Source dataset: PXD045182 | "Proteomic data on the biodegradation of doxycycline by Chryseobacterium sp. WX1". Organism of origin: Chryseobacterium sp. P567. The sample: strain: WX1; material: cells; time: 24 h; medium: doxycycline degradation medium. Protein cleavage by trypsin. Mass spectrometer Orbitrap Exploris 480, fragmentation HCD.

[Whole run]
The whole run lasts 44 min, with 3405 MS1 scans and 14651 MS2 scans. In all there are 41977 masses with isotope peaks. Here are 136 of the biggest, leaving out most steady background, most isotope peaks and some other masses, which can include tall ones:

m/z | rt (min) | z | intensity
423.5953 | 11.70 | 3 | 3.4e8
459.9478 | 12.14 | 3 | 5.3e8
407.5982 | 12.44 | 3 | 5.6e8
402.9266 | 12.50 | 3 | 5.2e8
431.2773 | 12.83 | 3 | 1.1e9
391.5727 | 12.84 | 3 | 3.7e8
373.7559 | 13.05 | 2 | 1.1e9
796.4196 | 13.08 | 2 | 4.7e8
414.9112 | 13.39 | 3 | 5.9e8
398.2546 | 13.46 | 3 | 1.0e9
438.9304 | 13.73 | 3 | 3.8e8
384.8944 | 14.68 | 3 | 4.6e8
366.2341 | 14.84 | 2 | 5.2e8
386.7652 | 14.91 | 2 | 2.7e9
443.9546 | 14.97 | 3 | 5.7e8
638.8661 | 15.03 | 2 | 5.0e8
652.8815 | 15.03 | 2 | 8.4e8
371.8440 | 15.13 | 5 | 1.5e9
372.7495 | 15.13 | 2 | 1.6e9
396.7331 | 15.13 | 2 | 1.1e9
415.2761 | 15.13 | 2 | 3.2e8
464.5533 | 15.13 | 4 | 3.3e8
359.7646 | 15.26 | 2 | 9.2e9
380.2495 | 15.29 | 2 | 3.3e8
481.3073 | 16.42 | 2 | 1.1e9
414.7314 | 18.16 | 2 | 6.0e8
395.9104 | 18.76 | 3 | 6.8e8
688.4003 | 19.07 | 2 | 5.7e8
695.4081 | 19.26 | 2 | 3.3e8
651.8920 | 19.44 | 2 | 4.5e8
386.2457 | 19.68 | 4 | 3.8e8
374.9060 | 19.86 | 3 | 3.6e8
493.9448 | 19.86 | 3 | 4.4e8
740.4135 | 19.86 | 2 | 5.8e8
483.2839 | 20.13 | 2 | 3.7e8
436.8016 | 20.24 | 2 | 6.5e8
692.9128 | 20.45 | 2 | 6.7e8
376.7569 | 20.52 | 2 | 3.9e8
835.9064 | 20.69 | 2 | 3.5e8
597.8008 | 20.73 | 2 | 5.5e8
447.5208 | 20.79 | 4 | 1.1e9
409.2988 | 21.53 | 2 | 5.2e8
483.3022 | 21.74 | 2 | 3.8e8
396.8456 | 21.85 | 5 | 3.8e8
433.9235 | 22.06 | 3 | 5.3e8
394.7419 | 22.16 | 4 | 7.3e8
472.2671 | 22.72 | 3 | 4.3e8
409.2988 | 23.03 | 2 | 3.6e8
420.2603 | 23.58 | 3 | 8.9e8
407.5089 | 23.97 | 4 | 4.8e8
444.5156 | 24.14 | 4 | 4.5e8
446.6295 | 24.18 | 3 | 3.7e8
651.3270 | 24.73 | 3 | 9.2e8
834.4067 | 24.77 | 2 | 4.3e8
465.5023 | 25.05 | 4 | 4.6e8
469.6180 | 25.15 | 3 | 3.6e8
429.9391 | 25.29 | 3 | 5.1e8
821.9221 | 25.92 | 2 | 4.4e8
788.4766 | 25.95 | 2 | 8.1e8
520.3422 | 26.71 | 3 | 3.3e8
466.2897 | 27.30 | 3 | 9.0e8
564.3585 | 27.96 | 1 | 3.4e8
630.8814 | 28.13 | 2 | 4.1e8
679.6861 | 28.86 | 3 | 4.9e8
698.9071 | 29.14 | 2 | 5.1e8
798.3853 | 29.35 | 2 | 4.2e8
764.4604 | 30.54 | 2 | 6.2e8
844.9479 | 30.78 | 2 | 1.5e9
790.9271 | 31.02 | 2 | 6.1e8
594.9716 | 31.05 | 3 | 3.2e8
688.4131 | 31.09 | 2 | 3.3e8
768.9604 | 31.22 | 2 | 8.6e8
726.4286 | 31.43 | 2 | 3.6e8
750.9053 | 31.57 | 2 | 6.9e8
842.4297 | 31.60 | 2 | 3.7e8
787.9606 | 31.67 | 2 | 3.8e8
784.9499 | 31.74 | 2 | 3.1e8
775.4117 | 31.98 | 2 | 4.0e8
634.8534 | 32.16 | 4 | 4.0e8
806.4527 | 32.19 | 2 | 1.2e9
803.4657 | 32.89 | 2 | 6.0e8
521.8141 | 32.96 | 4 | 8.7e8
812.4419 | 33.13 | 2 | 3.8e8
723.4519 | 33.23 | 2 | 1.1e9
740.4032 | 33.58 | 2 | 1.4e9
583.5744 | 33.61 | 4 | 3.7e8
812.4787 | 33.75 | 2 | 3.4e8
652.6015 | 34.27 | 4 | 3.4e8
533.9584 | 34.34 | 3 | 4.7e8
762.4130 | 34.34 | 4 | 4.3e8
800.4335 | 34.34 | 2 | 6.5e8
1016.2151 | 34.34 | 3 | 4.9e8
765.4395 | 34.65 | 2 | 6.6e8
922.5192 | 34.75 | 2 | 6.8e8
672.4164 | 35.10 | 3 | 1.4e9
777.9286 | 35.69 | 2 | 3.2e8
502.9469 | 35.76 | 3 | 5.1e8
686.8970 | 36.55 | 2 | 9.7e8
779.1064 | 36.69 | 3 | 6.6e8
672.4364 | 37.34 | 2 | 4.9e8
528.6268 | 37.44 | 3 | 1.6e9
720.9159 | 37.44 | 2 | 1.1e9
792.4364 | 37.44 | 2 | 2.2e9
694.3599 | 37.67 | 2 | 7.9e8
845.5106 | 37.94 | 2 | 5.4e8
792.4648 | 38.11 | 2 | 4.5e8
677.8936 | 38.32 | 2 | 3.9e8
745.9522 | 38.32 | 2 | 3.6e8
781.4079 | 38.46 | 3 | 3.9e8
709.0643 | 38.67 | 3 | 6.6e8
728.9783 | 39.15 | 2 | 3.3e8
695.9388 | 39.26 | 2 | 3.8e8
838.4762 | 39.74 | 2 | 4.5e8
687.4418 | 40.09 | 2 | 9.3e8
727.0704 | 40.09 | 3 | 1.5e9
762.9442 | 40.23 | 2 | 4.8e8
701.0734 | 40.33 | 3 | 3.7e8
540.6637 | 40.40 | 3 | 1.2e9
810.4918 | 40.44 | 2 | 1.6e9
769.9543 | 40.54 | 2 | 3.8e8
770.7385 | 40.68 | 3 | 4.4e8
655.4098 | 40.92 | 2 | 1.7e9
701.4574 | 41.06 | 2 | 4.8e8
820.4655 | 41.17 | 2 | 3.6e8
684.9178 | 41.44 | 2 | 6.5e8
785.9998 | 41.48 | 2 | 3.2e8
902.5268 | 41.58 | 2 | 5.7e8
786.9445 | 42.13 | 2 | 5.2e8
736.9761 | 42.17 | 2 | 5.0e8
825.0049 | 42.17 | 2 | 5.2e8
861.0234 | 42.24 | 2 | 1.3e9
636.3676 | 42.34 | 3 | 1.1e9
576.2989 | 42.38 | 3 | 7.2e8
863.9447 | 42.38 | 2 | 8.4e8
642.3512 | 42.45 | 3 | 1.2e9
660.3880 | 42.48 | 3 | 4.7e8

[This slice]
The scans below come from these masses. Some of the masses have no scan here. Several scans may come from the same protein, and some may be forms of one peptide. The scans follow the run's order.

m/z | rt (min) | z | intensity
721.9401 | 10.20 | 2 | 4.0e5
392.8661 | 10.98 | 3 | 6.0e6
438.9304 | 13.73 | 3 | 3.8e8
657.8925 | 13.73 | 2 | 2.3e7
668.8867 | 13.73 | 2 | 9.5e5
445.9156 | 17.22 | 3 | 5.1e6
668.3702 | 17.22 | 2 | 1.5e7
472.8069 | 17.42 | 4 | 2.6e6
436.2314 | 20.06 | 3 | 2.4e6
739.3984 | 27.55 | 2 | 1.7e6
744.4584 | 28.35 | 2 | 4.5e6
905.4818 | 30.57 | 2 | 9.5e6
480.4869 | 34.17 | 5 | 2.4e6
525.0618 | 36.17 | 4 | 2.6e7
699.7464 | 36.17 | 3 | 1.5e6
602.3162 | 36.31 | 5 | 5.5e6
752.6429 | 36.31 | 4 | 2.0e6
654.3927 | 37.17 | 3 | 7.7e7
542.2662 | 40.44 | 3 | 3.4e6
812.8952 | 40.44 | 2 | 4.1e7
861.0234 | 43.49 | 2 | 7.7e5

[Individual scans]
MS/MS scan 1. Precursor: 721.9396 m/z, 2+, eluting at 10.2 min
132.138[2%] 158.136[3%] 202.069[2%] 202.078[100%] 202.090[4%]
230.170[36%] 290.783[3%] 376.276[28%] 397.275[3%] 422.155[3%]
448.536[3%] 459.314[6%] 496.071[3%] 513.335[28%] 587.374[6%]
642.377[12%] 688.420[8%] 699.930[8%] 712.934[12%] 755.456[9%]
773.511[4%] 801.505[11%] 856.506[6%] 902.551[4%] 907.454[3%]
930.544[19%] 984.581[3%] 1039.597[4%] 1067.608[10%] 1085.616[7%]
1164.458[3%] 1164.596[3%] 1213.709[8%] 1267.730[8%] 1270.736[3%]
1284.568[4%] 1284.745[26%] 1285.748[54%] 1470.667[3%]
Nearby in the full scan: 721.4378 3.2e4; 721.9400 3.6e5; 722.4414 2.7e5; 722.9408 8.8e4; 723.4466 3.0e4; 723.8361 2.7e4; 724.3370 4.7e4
Interpreted peaks:
376.276 → y1
513.335 → y2
642.377 → y3
755.456 → y4
856.506 → y5
1085.616 → y7
459.314 → b2
587.374 → b3
688.420 → b4
801.505 → b5
930.544 → b6
1067.608 → b7
773.511 → a5
902.551 → a6
712.934 → prec-H2O^2+
230.170 → cleaved tag
Candidate: K[+229.1629]TQTIEHK[+229.1629]
Probability correct: 70%
Next best: [+229.1629]-KTQTIEHK[+229.1629] (prob. 25%)
Same sequence; the site is what is uncertain.

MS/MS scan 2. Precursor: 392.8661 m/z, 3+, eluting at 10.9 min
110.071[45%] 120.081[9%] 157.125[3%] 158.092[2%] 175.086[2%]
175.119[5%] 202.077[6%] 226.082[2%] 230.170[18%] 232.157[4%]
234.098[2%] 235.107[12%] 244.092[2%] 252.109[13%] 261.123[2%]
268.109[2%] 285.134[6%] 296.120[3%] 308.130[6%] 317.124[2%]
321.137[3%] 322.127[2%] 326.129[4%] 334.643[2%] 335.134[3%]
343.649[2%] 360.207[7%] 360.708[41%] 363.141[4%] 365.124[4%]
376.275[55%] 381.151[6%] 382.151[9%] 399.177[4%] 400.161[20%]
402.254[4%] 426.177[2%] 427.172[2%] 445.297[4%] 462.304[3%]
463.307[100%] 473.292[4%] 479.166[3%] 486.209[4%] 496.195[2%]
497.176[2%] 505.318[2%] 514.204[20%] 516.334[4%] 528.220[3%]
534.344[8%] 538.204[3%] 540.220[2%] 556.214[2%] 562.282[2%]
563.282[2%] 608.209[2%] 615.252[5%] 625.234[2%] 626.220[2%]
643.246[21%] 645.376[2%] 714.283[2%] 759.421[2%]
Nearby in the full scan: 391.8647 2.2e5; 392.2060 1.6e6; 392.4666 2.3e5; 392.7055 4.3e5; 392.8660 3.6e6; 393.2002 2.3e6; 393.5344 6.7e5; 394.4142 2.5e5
Interpreted peaks:
376.275 → y1
463.307 → y2
232.157 → y2^2+
534.344 → y3
400.161 → b3
514.204 → b4
643.246 → b5
322.127 → b5^2+
714.283 → b6
445.297 → y2-H2O
516.334 → y3-H2O
645.376 → y4-H2O
759.421 → y5-H2O
382.151 → b3-H2O
496.195 → b4-H2O
497.176 → b4-NH3
625.234 → b5-H2O
626.220 → b5-NH3
235.107 → a2
486.209 → a4
615.252 → a5
226.082 → int. NE-H2O
244.092 → int. NE
252.109 → int. HN
285.134 → int. FH
363.141 → int. HNE-H2O
381.151 → int. HNE
399.177 → int. FHN
528.220 → int. FHNE
110.071 → immonium H
120.081 → immonium F
230.170 → cleaved tag
Candidate: DFHNEASK[+229.1629]
Probability correct: 99%

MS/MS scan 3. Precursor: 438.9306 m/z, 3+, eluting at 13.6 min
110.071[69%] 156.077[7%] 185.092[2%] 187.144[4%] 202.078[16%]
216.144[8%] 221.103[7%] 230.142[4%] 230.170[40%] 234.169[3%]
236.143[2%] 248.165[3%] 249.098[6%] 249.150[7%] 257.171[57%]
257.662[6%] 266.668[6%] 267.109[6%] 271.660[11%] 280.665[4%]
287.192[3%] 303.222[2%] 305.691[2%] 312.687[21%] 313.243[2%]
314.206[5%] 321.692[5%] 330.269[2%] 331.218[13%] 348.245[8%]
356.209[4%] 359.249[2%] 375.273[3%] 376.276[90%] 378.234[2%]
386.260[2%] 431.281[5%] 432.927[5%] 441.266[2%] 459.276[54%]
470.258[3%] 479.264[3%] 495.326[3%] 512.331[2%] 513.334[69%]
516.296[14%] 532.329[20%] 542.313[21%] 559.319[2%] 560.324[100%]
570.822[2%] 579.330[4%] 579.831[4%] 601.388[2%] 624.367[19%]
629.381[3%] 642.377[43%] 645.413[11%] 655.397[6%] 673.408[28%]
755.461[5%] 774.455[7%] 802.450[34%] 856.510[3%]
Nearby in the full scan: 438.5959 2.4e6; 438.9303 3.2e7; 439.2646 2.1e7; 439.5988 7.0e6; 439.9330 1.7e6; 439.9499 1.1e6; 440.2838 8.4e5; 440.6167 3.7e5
Interpreted peaks:
376.276 → y1
513.334 → y2
257.171 → y2^2+
642.377 → y3
321.692 → y3^2+
755.461 → y4
378.234 → y4^2+
856.510 → y5
331.218 → b1
459.276 → b2
560.324 → b3
673.408 → b4
802.450 → b5
470.258 → b6^2+
359.249 → y1-NH3
495.326 → y2-H2O
624.367 → y3-H2O
312.687 → y3-H2O^2+
441.266 → b2-H2O
542.313 → b3-H2O
655.397 → b4-H2O
303.222 → a1
431.281 → a2
532.329 → a3
645.413 → a4
774.455 → a5
432.927 → prec-H2O^3+
249.098 → int. EH-H2O
267.109 → int. EH
110.071 → immonium H
230.170 → cleaved tag
Candidate: [+229.1629]-TQTIEHK[+229.1629]
Probability correct: 99%

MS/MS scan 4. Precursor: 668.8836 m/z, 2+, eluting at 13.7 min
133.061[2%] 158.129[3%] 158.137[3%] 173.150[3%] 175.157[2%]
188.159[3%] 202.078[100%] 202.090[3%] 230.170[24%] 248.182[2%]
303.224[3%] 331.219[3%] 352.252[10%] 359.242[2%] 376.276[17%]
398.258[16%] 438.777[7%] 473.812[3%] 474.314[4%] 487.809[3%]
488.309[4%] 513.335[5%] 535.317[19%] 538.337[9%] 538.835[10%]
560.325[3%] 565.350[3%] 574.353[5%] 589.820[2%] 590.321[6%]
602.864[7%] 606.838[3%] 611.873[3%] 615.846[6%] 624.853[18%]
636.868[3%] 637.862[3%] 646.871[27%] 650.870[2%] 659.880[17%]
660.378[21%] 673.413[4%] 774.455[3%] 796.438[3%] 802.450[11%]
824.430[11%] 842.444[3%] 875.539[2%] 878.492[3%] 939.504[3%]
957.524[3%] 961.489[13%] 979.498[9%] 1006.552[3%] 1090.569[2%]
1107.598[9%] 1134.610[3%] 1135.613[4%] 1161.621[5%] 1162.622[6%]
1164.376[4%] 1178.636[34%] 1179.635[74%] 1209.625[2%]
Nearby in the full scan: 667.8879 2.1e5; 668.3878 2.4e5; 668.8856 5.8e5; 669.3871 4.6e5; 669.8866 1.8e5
Relative to scan 3, this peptide measures about 21.98 Da heavier. The peaks in common include scan 3's b1, b3, b4, y1 and y2. Moved by the same mass: that scan's b5 to 824.430, y5 to 878.492.
Interpreted peaks:
376.276 → y1
513.335 → y2
878.492 → y5
1006.552 → y6
331.219 → b1
560.325 → b3
673.413 → b4
824.430 → b5
961.489 → b6
303.224 → a1
796.438 → a5
659.880 → prec-H2O^2+
660.378 → prec-NH3^2+
230.170 → cleaved tag
Candidate: [+229.1629]-TQTIEHK[+229.1629] with a sodium ion in place of a proton (+21.982 Da); the site is not settled
Probability correct: 75%

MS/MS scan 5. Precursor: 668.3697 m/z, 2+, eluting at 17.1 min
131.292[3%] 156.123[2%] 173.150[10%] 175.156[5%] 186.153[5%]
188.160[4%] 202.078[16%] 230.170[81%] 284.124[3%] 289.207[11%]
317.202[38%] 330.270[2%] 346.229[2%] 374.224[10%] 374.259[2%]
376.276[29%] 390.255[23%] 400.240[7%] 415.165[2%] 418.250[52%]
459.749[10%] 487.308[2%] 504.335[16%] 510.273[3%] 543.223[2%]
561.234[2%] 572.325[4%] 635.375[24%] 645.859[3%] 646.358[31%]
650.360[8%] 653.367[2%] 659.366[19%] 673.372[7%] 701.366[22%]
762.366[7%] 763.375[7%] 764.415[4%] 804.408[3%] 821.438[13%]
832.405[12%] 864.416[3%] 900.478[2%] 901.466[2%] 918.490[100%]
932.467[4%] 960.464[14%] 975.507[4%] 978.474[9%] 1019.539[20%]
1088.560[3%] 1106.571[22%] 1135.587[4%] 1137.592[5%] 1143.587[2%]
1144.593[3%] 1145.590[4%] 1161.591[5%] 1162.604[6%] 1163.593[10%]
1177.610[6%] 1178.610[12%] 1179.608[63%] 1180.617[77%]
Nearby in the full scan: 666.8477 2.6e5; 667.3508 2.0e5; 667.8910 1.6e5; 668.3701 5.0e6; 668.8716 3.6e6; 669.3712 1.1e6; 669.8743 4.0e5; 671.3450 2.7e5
Interpreted peaks:
376.276 → y1
504.335 → y2
635.375 → y3
764.415 → y4
821.438 → y5
918.490 → y6
459.749 → y6^2+
1019.539 → y7
510.273 → y7^2+
317.202 → b1
418.250 → b2
572.325 → b4
701.366 → b5
832.405 → b6
960.464 → b7
804.408 → y5-NH3
900.478 → y6-H2O
901.466 → y6-NH3
400.240 → b2-H2O
289.207 → a1
390.255 → a2
487.308 → a3
673.372 → a5
932.467 → a7
659.366 → prec-H2O^2+
284.124 → int. PGE
415.165 → int. PGEM
543.223 → int. PGEMQ
230.170 → cleaved tag
Candidate: [+229.1629]-STPGEMQK[+229.1629]
Probability correct: 99%

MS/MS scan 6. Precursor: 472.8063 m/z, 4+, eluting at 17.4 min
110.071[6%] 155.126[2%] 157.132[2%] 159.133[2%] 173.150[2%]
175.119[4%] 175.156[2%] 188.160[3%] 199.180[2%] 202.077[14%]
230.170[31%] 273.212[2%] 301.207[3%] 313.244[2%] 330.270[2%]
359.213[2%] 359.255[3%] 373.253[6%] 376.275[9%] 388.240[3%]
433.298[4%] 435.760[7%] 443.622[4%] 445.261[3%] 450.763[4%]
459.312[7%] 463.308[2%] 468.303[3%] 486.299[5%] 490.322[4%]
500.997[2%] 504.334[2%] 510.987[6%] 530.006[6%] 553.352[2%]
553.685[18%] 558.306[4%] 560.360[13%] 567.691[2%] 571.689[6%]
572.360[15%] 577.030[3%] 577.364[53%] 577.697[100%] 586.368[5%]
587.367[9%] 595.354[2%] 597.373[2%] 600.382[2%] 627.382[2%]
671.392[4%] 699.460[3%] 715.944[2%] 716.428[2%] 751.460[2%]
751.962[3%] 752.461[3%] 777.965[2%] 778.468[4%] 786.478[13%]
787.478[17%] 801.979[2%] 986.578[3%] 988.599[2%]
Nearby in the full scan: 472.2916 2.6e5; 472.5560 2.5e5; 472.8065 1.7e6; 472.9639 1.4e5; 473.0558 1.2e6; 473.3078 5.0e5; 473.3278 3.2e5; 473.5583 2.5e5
Interpreted peaks:
376.275 → y1
463.308 → y2
560.360 → y3
459.312 → y4^2+
572.360 → y6^2+
500.997 → y7^3+
530.006 → y8^3+
301.207 → b1
388.240 → b2
373.253 → b3^2+
486.299 → b5^2+
443.622 → b6^3+
273.212 → a1
468.303 → prec-H2O^4+
230.170 → cleaved tag
Candidate: [+229.1629]-ASK[+229.1629]PEK[+229.1629]PSK[+229.1629]
Probability correct: 99%

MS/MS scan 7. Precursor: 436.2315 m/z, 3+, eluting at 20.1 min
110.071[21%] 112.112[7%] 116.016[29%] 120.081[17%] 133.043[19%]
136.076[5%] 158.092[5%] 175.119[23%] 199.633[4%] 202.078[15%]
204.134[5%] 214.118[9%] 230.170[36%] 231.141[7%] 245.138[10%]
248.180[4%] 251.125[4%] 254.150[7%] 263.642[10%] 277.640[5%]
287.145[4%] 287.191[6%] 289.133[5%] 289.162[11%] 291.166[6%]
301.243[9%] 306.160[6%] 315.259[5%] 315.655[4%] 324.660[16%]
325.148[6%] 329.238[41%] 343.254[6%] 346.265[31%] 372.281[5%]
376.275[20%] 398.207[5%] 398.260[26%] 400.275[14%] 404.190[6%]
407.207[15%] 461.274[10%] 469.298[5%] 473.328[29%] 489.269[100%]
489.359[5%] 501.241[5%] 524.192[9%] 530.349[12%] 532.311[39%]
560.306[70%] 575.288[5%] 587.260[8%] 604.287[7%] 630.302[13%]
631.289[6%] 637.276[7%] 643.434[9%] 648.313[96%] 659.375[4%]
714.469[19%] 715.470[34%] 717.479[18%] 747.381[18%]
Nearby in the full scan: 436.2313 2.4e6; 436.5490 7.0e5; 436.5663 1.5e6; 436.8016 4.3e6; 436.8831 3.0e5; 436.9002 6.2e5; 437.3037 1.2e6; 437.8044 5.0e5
Interpreted peaks:
175.119 → y1
306.160 → y2
407.207 → y3
648.313 → y6
324.660 → y6^2+
747.381 → y7
329.238 → b1
489.269 → b2
560.306 → b3
659.375 → b4
158.092 → y1-NH3
289.133 → y2-NH3
287.145 → y5-H2O^2+
630.302 → y6-H2O
631.289 → y6-NH3
315.655 → y6-H2O^2+
301.243 → a1
461.274 → a2
532.311 → a3
133.043 → immonium C(cam)
230.170 → cleaved tag
Candidate: [+229.1629]-VC[+57.0215]AVGT[-18.0106]TTMR
Probability correct: 45%
Next best: [+229.1629]-VC[+57.0215]AVGTT[-18.0106]TMR (prob. 45%)
Same sequence; the site is what is uncertain.

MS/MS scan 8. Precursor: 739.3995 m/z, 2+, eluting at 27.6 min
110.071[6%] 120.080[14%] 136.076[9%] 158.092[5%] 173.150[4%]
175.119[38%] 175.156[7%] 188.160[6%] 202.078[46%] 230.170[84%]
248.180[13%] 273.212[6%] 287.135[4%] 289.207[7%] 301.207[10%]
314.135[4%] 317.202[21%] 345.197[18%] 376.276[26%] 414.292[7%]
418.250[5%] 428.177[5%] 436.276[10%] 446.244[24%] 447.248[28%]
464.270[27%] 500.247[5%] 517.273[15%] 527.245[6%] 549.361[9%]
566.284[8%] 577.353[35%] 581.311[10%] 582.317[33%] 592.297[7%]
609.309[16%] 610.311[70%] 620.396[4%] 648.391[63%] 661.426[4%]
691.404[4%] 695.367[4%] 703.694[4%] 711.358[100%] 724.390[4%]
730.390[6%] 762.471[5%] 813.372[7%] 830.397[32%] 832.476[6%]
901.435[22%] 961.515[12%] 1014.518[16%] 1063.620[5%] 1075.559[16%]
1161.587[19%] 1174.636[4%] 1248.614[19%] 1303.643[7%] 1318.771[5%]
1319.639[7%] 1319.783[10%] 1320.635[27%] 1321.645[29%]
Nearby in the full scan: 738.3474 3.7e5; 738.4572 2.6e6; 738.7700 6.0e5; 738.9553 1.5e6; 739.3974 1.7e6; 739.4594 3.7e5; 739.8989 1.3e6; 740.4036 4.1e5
Interpreted peaks:
175.119 → y1
517.273 → y4
830.397 → y7
901.435 → y8
1014.518 → y9
1161.587 → y10
317.202 → b1
464.270 → b2
577.353 → b3
648.391 → b4
832.476 → b6
961.515 → b7
1075.559 → b8
1174.636 → b9
158.092 → y1-NH3
287.135 → y2-NH3
500.247 → y4-NH3
813.372 → y7-NH3
289.207 → a1
436.276 → a2
549.361 → a3
620.396 → a4
730.390 → prec-H2O^2+
314.135 → int. PSE
428.177 → int. PSEN
527.245 → int. PSENV
120.080 → immonium F
230.170 → cleaved tag
Candidate: [+229.1629]-SFLAPSENVER
Probability correct: 90%

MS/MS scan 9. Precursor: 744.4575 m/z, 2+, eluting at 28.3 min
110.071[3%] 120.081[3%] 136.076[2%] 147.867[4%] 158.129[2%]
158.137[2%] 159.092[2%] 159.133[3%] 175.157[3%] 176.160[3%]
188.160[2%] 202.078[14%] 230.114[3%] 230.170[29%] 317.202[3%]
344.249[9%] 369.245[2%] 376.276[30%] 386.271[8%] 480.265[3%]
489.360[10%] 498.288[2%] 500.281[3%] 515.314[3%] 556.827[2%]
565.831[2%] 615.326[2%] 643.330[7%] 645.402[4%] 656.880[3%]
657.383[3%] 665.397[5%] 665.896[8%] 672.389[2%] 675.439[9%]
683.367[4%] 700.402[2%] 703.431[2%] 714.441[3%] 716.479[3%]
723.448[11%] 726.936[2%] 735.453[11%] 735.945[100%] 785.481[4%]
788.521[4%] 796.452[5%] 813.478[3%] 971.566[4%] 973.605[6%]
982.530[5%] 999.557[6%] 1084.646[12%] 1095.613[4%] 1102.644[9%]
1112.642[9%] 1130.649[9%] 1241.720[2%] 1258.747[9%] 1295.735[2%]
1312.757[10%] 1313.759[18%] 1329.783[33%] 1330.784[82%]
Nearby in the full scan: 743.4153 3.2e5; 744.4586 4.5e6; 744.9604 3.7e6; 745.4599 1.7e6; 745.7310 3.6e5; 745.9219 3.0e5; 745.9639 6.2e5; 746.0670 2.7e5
Interpreted peaks:
376.276 → y1
489.360 → y2
675.439 → y3
788.521 → y4
973.605 → y6
1102.644 → y7
386.271 → b1
515.314 → b2
813.478 → b5
999.557 → b6
500.281 → b6^2+
1112.642 → b7
556.827 → b7^2+
1084.646 → y7-H2O
498.288 → b2-NH3
683.367 → b4-NH3
796.452 → b5-NH3
982.530 → b6-NH3
1095.613 → b7-NH3
785.481 → a5
971.566 → a6
735.453 → prec-H2O^2+
735.945 → prec-NH3^2+
159.092 → immonium W
230.170 → cleaved tag
Candidate: [+229.1629]-REGQLWIK[+229.1629]
Probability correct: 99%

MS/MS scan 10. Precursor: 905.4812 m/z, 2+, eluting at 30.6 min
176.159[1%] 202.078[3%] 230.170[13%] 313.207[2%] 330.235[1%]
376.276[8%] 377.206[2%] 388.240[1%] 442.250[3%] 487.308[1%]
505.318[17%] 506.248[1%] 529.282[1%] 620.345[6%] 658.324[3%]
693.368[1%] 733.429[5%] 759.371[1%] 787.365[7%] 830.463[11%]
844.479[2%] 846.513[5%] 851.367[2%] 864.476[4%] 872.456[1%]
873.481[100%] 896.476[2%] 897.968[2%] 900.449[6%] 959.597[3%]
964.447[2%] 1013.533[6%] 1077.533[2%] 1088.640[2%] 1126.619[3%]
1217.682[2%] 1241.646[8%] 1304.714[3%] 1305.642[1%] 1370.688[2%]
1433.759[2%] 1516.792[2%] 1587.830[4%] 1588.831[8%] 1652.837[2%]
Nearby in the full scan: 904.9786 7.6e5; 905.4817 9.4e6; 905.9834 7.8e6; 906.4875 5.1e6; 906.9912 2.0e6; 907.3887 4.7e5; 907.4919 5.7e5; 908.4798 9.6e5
Interpreted peaks:
376.276 → y1
505.318 → y2
620.345 → y3
733.429 → y4
846.513 → y5
959.597 → y6
1088.640 → y7
1217.682 → y8
1304.714 → y9
1433.759 → y10
377.206 → b1
506.248 → b2
851.367 → b5
964.447 → b6
1077.533 → b7
1305.642 → b9
487.308 → y2-H2O
442.250 → b2-CH4SO
529.282 → b3-CH4SO
658.324 → b4-CH4SO
787.365 → b5-CH4SO
900.449 → b6-CH4SO
1013.533 → b7-CH4SO
1126.619 → b8-CH4SO
1241.646 → b9-CH4SO
1370.688 → b10-CH4SO
873.481 → prec-CH4SO^2+
896.476 → prec-H2O^2+
230.170 → cleaved tag
Candidate: [+229.1629]-M[+15.9949]ESEEIIIDEK[+229.1629]
Probability correct: 99%

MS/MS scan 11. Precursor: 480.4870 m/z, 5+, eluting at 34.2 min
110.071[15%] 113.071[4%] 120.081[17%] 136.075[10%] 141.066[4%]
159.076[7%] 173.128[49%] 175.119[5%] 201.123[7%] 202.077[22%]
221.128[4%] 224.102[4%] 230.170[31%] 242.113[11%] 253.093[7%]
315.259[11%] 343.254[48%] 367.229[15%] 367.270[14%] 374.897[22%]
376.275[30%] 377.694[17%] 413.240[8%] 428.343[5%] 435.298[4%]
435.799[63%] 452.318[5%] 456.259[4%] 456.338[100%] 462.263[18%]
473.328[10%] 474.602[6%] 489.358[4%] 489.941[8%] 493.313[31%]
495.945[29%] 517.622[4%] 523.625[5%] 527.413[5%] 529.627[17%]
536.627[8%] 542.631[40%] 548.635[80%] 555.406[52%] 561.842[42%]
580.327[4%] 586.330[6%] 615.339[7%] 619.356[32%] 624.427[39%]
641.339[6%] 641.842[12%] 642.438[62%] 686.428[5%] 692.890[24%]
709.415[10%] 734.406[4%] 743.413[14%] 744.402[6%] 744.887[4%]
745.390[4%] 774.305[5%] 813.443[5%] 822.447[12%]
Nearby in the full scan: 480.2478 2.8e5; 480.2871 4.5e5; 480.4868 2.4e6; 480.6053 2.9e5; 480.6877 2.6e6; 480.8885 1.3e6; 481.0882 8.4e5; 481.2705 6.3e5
Interpreted peaks:
376.275 → y1
367.270 → y2^2+
435.799 → y3^2+
493.313 → y4^2+
561.842 → y5^2+
374.897 → y5^3+
619.356 → y6^2+
413.240 → y6^3+
692.890 → y7^2+
462.263 → y7^3+
743.413 → y8^2+
495.945 → y8^3+
529.627 → y9^3+
822.447 → y10^2+
548.635 → y10^3+
586.330 → y11^3+
615.339 → y12^3+
343.254 → b1
456.338 → b2
555.406 → b3
642.438 → b4
734.406 → y8-H2O^2+
813.443 → y10-H2O^2+
624.427 → b4-H2O
315.259 → a1
428.343 → a2
527.413 → a3
141.066 → int. GT-H2O
159.076 → int. GT
173.128 → int. SI-CO
201.123 → int. SI
253.093 → int. DH
110.071 → immonium H
120.081 → immonium F
230.170 → cleaved tag
Candidate: [+229.1629]-ILVSIGTTFDHDHK[+229.1629]K[+229.1629]
Probability correct: 99%

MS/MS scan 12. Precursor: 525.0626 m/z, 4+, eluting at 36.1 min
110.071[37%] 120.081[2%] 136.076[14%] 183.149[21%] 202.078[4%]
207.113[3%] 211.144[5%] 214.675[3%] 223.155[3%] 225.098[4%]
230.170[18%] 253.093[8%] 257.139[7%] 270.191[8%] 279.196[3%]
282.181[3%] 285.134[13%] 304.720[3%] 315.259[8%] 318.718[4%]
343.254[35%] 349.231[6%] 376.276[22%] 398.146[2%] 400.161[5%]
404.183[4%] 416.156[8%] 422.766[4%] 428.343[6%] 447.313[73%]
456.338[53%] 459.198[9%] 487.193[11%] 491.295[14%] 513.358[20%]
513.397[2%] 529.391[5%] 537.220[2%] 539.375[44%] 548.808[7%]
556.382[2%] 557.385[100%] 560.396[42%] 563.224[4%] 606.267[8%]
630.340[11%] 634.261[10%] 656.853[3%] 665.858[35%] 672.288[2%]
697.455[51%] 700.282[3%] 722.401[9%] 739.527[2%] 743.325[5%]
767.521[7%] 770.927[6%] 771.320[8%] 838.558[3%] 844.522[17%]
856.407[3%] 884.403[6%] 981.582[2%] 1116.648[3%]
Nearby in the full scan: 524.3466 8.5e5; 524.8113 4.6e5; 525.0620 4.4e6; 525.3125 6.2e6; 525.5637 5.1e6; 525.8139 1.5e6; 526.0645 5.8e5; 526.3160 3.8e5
Interpreted peaks:
376.276 → y1
447.313 → y2
560.396 → y3
697.455 → y4
349.231 → y4^2+
844.522 → y5
422.766 → y5^2+
282.181 → y5^3+
981.582 → y6
491.295 → y6^2+
548.808 → y7^2+
630.340 → y8^2+
665.858 → y9^2+
722.401 → y10^2+
770.927 → y11^2+
343.254 → b1
456.338 → b2
557.385 → b3
767.521 → b5
838.558 → b6
1116.648 → b8
656.853 → y9-H2O^2+
539.375 → b3-H2O
315.259 → a1
428.343 → a2
529.391 → a3
739.527 → a5
183.149 → int. PI-CO
211.144 → int. PI
225.098 → int. DH-CO
253.093 → int. DH
257.139 → int. HF-CO
285.134 → int. HF
400.161 → int. DHF
416.156 → int. YDH
487.193 → int. AYDH
537.220 → int. DHFH
563.224 → int. YDHF
110.071 → immonium H
120.081 → immonium F
136.076 → immonium Y
230.170 → cleaved tag
Candidate: [+229.1629]-LITPIAYDHFHIAK[+229.1629]
Probability correct: 99%

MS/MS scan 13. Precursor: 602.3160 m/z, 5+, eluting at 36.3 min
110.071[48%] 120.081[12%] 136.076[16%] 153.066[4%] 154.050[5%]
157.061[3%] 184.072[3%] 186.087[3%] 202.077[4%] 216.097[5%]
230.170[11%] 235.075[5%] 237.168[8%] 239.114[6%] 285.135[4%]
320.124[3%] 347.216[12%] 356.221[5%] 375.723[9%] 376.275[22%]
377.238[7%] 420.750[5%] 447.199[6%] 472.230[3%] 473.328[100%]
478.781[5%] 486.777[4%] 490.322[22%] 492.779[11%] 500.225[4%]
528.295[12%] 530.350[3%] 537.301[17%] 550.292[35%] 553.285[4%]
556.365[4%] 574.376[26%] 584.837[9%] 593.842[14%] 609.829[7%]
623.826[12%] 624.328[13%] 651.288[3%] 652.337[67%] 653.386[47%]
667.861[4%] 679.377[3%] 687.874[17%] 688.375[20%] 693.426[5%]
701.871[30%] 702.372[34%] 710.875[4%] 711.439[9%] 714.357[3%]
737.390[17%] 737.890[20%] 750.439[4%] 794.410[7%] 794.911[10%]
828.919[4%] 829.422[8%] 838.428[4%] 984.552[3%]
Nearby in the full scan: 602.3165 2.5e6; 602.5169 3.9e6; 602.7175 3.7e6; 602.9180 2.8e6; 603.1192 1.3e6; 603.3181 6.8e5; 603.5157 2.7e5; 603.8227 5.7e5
Interpreted peaks:
376.275 → y1
473.328 → y2
237.168 → y2^2+
574.376 → y3
711.439 → y4
356.221 → y4^2+
486.777 → y6^2+
537.301 → y7^2+
593.842 → y8^2+
710.875 → y10^2+
377.238 → b1
490.322 → b2
653.386 → b3
750.439 → b4
984.552 → b6
492.779 → b6^2+
550.292 → b7^2+
623.826 → b8^2+
652.337 → b9^2+
701.871 → b10^2+
737.390 → b11^2+
794.410 → b12^2+
556.365 → y3-H2O
693.426 → y4-H2O
347.216 → y4-H2O^2+
420.750 → y5-H2O^2+
528.295 → y7-H2O^2+
584.837 → y8-H2O^2+
828.919 → b13-H2O^2+
186.087 → int. AN
216.097 → int. TN
235.075 → int. SM[+15.9949]
239.114 → int. HT
285.135 → int. FH
320.124 → int. DFG
447.199 → int. PPHD
500.225 → int. TNFH
651.288 → int. PPHDFG
110.071 → immonium H
120.081 → immonium F
136.076 → immonium Y
230.170 → cleaved tag
624.328 → b8^2+ isotope
702.372 → b10^2+ isotope
737.890 → b11^2+ isotope
794.911 → b12^2+ isotope
829.422 → b13-H2O^2+ isotope
Candidate: [+229.1629]-FIYPPHDFGVANSM[+15.9949]ITNFHTPK[+229.1629]
Probability correct: 99%

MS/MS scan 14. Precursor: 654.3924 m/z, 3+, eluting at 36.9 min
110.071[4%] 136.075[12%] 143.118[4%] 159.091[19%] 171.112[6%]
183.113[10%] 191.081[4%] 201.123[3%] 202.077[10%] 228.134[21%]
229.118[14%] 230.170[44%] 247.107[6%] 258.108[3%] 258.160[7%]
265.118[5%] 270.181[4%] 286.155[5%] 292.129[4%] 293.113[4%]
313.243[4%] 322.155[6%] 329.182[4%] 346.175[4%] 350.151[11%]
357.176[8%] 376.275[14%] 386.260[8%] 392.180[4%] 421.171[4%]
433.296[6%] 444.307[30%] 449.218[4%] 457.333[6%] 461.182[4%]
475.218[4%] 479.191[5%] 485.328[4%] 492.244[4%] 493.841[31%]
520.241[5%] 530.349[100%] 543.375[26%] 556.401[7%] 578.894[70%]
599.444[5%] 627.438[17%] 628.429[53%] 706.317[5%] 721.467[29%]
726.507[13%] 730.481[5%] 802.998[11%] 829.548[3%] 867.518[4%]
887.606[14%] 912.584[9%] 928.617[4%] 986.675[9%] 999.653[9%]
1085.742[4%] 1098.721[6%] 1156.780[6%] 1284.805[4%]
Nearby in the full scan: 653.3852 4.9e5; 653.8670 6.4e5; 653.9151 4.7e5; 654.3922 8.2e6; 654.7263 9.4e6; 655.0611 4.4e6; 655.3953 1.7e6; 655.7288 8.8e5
Interpreted peaks:
376.275 → y1
433.296 → y2
530.349 → y3
887.606 → y4
444.307 → y4^2+
986.675 → y5
493.841 → y5^2+
1085.742 → y6
543.375 → y6^2+
1156.780 → y7
578.894 → y7^2+
628.429 → y8^2+
721.467 → y9^2+
802.998 → y10^2+
867.518 → y11^2+
228.134 → b3
357.176 → b4
520.241 → b5
706.317 → b6
485.328 → y5-NH3^2+
329.182 → a4
492.244 → a5
143.118 → int. AV-CO
171.112 → int. AV
201.123 → int. VE-CO
229.118 → int. VE
258.160 → int. WV-CO
265.118 → int. EY-CO
270.181 → int. VAV
286.155 → int. WV
293.113 → int. EY
322.155 → int. YW-CO
350.151 → int. YW
392.180 → int. VEY
449.218 → int. YWV
457.333 → int. VK[+229.1629]
461.182 → int. EYW-H2O
479.191 → int. EYW
556.401 → int. VVK[+229.1629]
627.438 → int. AVVK[+229.1629]
136.075 → immonium Y
159.091 → immonium W
230.170 → cleaved tag
Candidate: GAVEYWVAVVK[+229.1629]PGK[+229.1629]
Probability correct: 99%

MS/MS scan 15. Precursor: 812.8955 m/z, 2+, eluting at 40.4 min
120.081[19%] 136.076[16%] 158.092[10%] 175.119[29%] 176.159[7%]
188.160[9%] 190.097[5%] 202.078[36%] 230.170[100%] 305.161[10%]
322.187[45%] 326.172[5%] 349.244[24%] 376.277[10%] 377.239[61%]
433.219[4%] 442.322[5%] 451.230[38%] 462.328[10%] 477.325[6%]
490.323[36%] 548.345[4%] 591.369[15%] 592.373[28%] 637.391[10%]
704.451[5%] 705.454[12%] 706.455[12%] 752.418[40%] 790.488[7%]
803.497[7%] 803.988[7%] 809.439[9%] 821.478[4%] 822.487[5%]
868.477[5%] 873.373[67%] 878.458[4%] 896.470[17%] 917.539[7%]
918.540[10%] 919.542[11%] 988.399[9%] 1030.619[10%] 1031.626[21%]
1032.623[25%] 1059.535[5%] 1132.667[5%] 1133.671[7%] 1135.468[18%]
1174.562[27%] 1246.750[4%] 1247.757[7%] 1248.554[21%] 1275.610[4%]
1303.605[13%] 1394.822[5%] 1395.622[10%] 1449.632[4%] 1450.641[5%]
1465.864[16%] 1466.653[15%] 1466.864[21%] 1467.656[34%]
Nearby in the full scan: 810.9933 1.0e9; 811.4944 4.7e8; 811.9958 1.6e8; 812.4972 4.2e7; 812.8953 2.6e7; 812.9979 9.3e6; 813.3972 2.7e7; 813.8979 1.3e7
Interpreted peaks:
175.119 → y1
322.187 → y2
451.230 → y3
873.373 → y7
988.399 → y8
1135.468 → y9
1248.554 → y10
377.239 → b1
490.323 → b2
637.391 → b3
752.418 → b4
809.439 → b5
896.470 → b6
1059.535 → b7
1174.562 → b8
1303.605 → b9
158.092 → y1-NH3
305.161 → y2-NH3
433.219 → y3-H2O
878.458 → b6-H2O
349.244 → a1
462.328 → a2
868.477 → a6
1275.610 → a9
120.081 → immonium F
136.076 → immonium Y
230.170 → cleaved tag
Candidate: [+229.1629]-FLFDGSYDEFR
Probability correct: 99%

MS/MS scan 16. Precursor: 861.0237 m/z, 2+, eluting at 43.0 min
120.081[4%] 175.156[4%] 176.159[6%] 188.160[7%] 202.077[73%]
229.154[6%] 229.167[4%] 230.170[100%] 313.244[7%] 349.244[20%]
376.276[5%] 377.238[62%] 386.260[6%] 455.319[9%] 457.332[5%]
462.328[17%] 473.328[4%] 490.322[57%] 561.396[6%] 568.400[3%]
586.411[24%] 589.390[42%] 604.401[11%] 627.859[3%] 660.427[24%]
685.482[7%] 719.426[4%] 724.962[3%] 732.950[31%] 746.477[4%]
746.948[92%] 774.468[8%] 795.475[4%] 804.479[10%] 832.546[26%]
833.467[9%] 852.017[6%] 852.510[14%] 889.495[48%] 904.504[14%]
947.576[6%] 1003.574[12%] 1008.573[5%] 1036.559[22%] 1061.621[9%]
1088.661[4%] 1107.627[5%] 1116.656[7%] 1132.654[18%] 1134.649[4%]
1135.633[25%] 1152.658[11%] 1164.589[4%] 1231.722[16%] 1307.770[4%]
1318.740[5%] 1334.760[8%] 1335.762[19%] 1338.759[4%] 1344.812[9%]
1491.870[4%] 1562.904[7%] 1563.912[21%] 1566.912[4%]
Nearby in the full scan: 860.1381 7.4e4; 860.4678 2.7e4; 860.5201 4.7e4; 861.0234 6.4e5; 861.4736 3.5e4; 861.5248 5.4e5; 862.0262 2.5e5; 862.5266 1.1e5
Interpreted peaks:
229.154 → y2
586.411 → y3
685.482 → y4
832.546 → y5
947.576 → y6
1061.621 → y7
1132.654 → y8
1231.722 → y9
1344.812 → y10
377.238 → b1
490.322 → b2
589.390 → b3
660.427 → b4
774.468 → b5
889.495 → b6
1036.559 → b7
1135.633 → b8
746.948 → b9^2+
795.475 → b10^2+
568.400 → y3-H2O
349.244 → a1
462.328 → a2
561.396 → a3
746.477 → a5
1008.573 → a7
852.017 → prec-H2O^2+
852.510 → prec-NH3^2+
455.319 → int. K[+229.1629]P
457.332 → int. VK[+229.1629]
604.401 → int. FVK[+229.1629]
719.426 → int. DFVK[+229.1629]
120.081 → immonium F
230.170 → cleaved tag
Candidate: [+229.1629]-FIVANDFVK[+229.1629]PL
Probability correct: 99%

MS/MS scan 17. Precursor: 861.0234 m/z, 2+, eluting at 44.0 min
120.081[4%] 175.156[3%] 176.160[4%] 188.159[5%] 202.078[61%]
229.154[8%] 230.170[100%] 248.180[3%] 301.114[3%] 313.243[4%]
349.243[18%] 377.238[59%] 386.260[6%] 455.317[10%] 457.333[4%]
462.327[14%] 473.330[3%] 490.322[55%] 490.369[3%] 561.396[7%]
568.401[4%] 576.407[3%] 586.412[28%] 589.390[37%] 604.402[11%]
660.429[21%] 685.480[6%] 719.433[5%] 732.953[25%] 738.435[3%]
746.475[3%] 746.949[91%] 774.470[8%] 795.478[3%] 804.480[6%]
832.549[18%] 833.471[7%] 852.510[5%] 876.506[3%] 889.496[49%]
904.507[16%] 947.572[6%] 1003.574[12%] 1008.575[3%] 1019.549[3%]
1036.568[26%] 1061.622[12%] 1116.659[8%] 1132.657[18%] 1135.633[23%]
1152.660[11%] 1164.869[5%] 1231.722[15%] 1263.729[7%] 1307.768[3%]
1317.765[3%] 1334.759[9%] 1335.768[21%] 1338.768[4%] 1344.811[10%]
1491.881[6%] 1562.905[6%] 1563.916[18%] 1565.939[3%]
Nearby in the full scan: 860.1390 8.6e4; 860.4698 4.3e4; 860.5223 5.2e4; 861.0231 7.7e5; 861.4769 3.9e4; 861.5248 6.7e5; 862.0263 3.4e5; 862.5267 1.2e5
The same precursor as scan 16. Shared peaks include that scan's y3, y4, y5, y6, y7, y8, y9 and y10.
Interpreted peaks:
229.154 → y2
586.412 → y3
685.480 → y4
832.549 → y5
947.572 → y6
1061.622 → y7
1132.657 → y8
1231.722 → y9
1344.811 → y10
377.238 → b1
490.322 → b2
589.390 → b3
660.429 → b4
774.470 → b5
889.496 → b6
1036.568 → b7
1135.633 → b8
746.949 → b9^2+
795.478 → b10^2+
568.401 → y3-H2O
738.435 → b9-NH3^2+
349.243 → a1
462.327 → a2
561.396 → a3
746.475 → a5
1008.575 → a7
852.510 → prec-NH3^2+
301.114 → int. AND
455.317 → int. K[+229.1629]P
457.333 → int. VK[+229.1629]
604.402 → int. FVK[+229.1629]
719.433 → int. DFVK[+229.1629]
120.081 → immonium F
230.170 → cleaved tag
Candidate: [+229.1629]-FIVANDFVK[+229.1629]PL
Probability correct: 99%

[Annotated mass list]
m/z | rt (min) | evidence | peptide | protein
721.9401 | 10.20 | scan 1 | K[+229.1629]TQTIEHK[+229.1629] (site uncertain) | queA
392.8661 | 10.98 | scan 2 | DFHNEASK[+229.1629] | Peptidase M14 (A0A411DIB6)
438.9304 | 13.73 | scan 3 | [+229.1629]-TQTIEHK[+229.1629] | queA
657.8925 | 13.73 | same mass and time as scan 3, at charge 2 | [+229.1629]-TQTIEHK[+229.1629] | queA
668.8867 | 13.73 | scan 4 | [+229.1629]-TQTIEHK[+229.1629] plus a sodium ion in place of a proton (+21.982 Da), site not determined (uncertain) | queA, if the peptide is right
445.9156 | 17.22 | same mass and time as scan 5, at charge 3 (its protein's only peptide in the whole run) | [+229.1629]-STPGEMQK[+229.1629] | DUF1579 domain-containing protein (A0A411DS50) (rests on one peptide)
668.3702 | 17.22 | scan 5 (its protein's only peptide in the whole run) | [+229.1629]-STPGEMQK[+229.1629] | DUF1579 domain-containing protein (A0A411DS50) (rests on one peptide)
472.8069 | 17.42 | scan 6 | [+229.1629]-ASK[+229.1629]PEK[+229.1629]PSK[+229.1629] | Erythromycin biosynthesis protein CIII-like C-terminal domain-containing protein (A0A411DKM4)
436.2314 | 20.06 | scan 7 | [+229.1629]-VC[+57.0215]AVGT[-18.0106]TTMR (site uncertain) | queA
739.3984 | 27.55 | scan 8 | [+229.1629]-SFLAPSENVER | Peptidase M14 (A0A411DIB6)
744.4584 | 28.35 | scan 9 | [+229.1629]-REGQLWIK[+229.1629] | rplP
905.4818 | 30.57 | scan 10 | [+229.1629]-M[+15.9949]ESEEIIIDEK[+229.1629] | queA
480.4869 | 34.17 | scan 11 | [+229.1629]-ILVSIGTTFDHDHK[+229.1629]K[+229.1629] | Erythromycin biosynthesis protein CIII-like C-terminal domain-containing protein (A0A411DKM4)
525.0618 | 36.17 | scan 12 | [+229.1629]-LITPIAYDHFHIAK[+229.1629] | Erythromycin biosynthesis protein CIII-like C-terminal domain-containing protein (A0A411DKM4)
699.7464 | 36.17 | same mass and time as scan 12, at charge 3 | [+229.1629]-LITPIAYDHFHIAK[+229.1629] | Erythromycin biosynthesis protein CIII-like C-terminal domain-containing protein (A0A411DKM4)
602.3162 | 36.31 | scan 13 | [+229.1629]-FIYPPHDFGVANSM[+15.9949]ITNFHTPK[+229.1629] | queA
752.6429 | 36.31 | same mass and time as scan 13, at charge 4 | [+229.1629]-FIYPPHDFGVANSM[+15.9949]ITNFHTPK[+229.1629] | queA
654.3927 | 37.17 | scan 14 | GAVEYWVAVVK[+229.1629]PGK[+229.1629] | rplP
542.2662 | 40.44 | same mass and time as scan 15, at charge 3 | [+229.1629]-FLFDGSYDEFR | queA
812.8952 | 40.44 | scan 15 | [+229.1629]-FLFDGSYDEFR | queA
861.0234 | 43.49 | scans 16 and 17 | [+229.1629]-FIVANDFVK[+229.1629]PL | rplP

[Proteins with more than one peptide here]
- Scans 1, 3, 7, 10, 13 and 15: 6 peptides of S-adenosylmethionine:tRNA ribosyltransferase-isomerase (queA, A0A411DME1, Chryseobacterium indologenes). These scans cover residues 34-41, 135-145, 232-242, 257-266 and 288-309 of its 349 residues. Scan 4 may belong here too.
- Scans 2 and 8: 2 peptides of Peptidase M14 (EU348_02670, A0A411DIB6, Chryseobacterium indologenes). These scans cover residues 126-133 and 171-181 of its 369 residues.
- Scans 6, 11 and 12: 3 peptides of Erythromycin biosynthesis protein CIII-like C-terminal domain-containing protein (EU348_06900, A0A411DKM4, Chryseobacterium indologenes). These scans cover residues 232-246, 395-403 and 716-729 of its 800 residues.
- Scans 9, 14, 16 and 17: 3 peptides of Large ribosomal subunit protein uL16 (rplP, A0A411DNG4, Chryseobacterium indologenes). These scans cover residues 60-67, 88-101 and 131-141 of its 141 residues.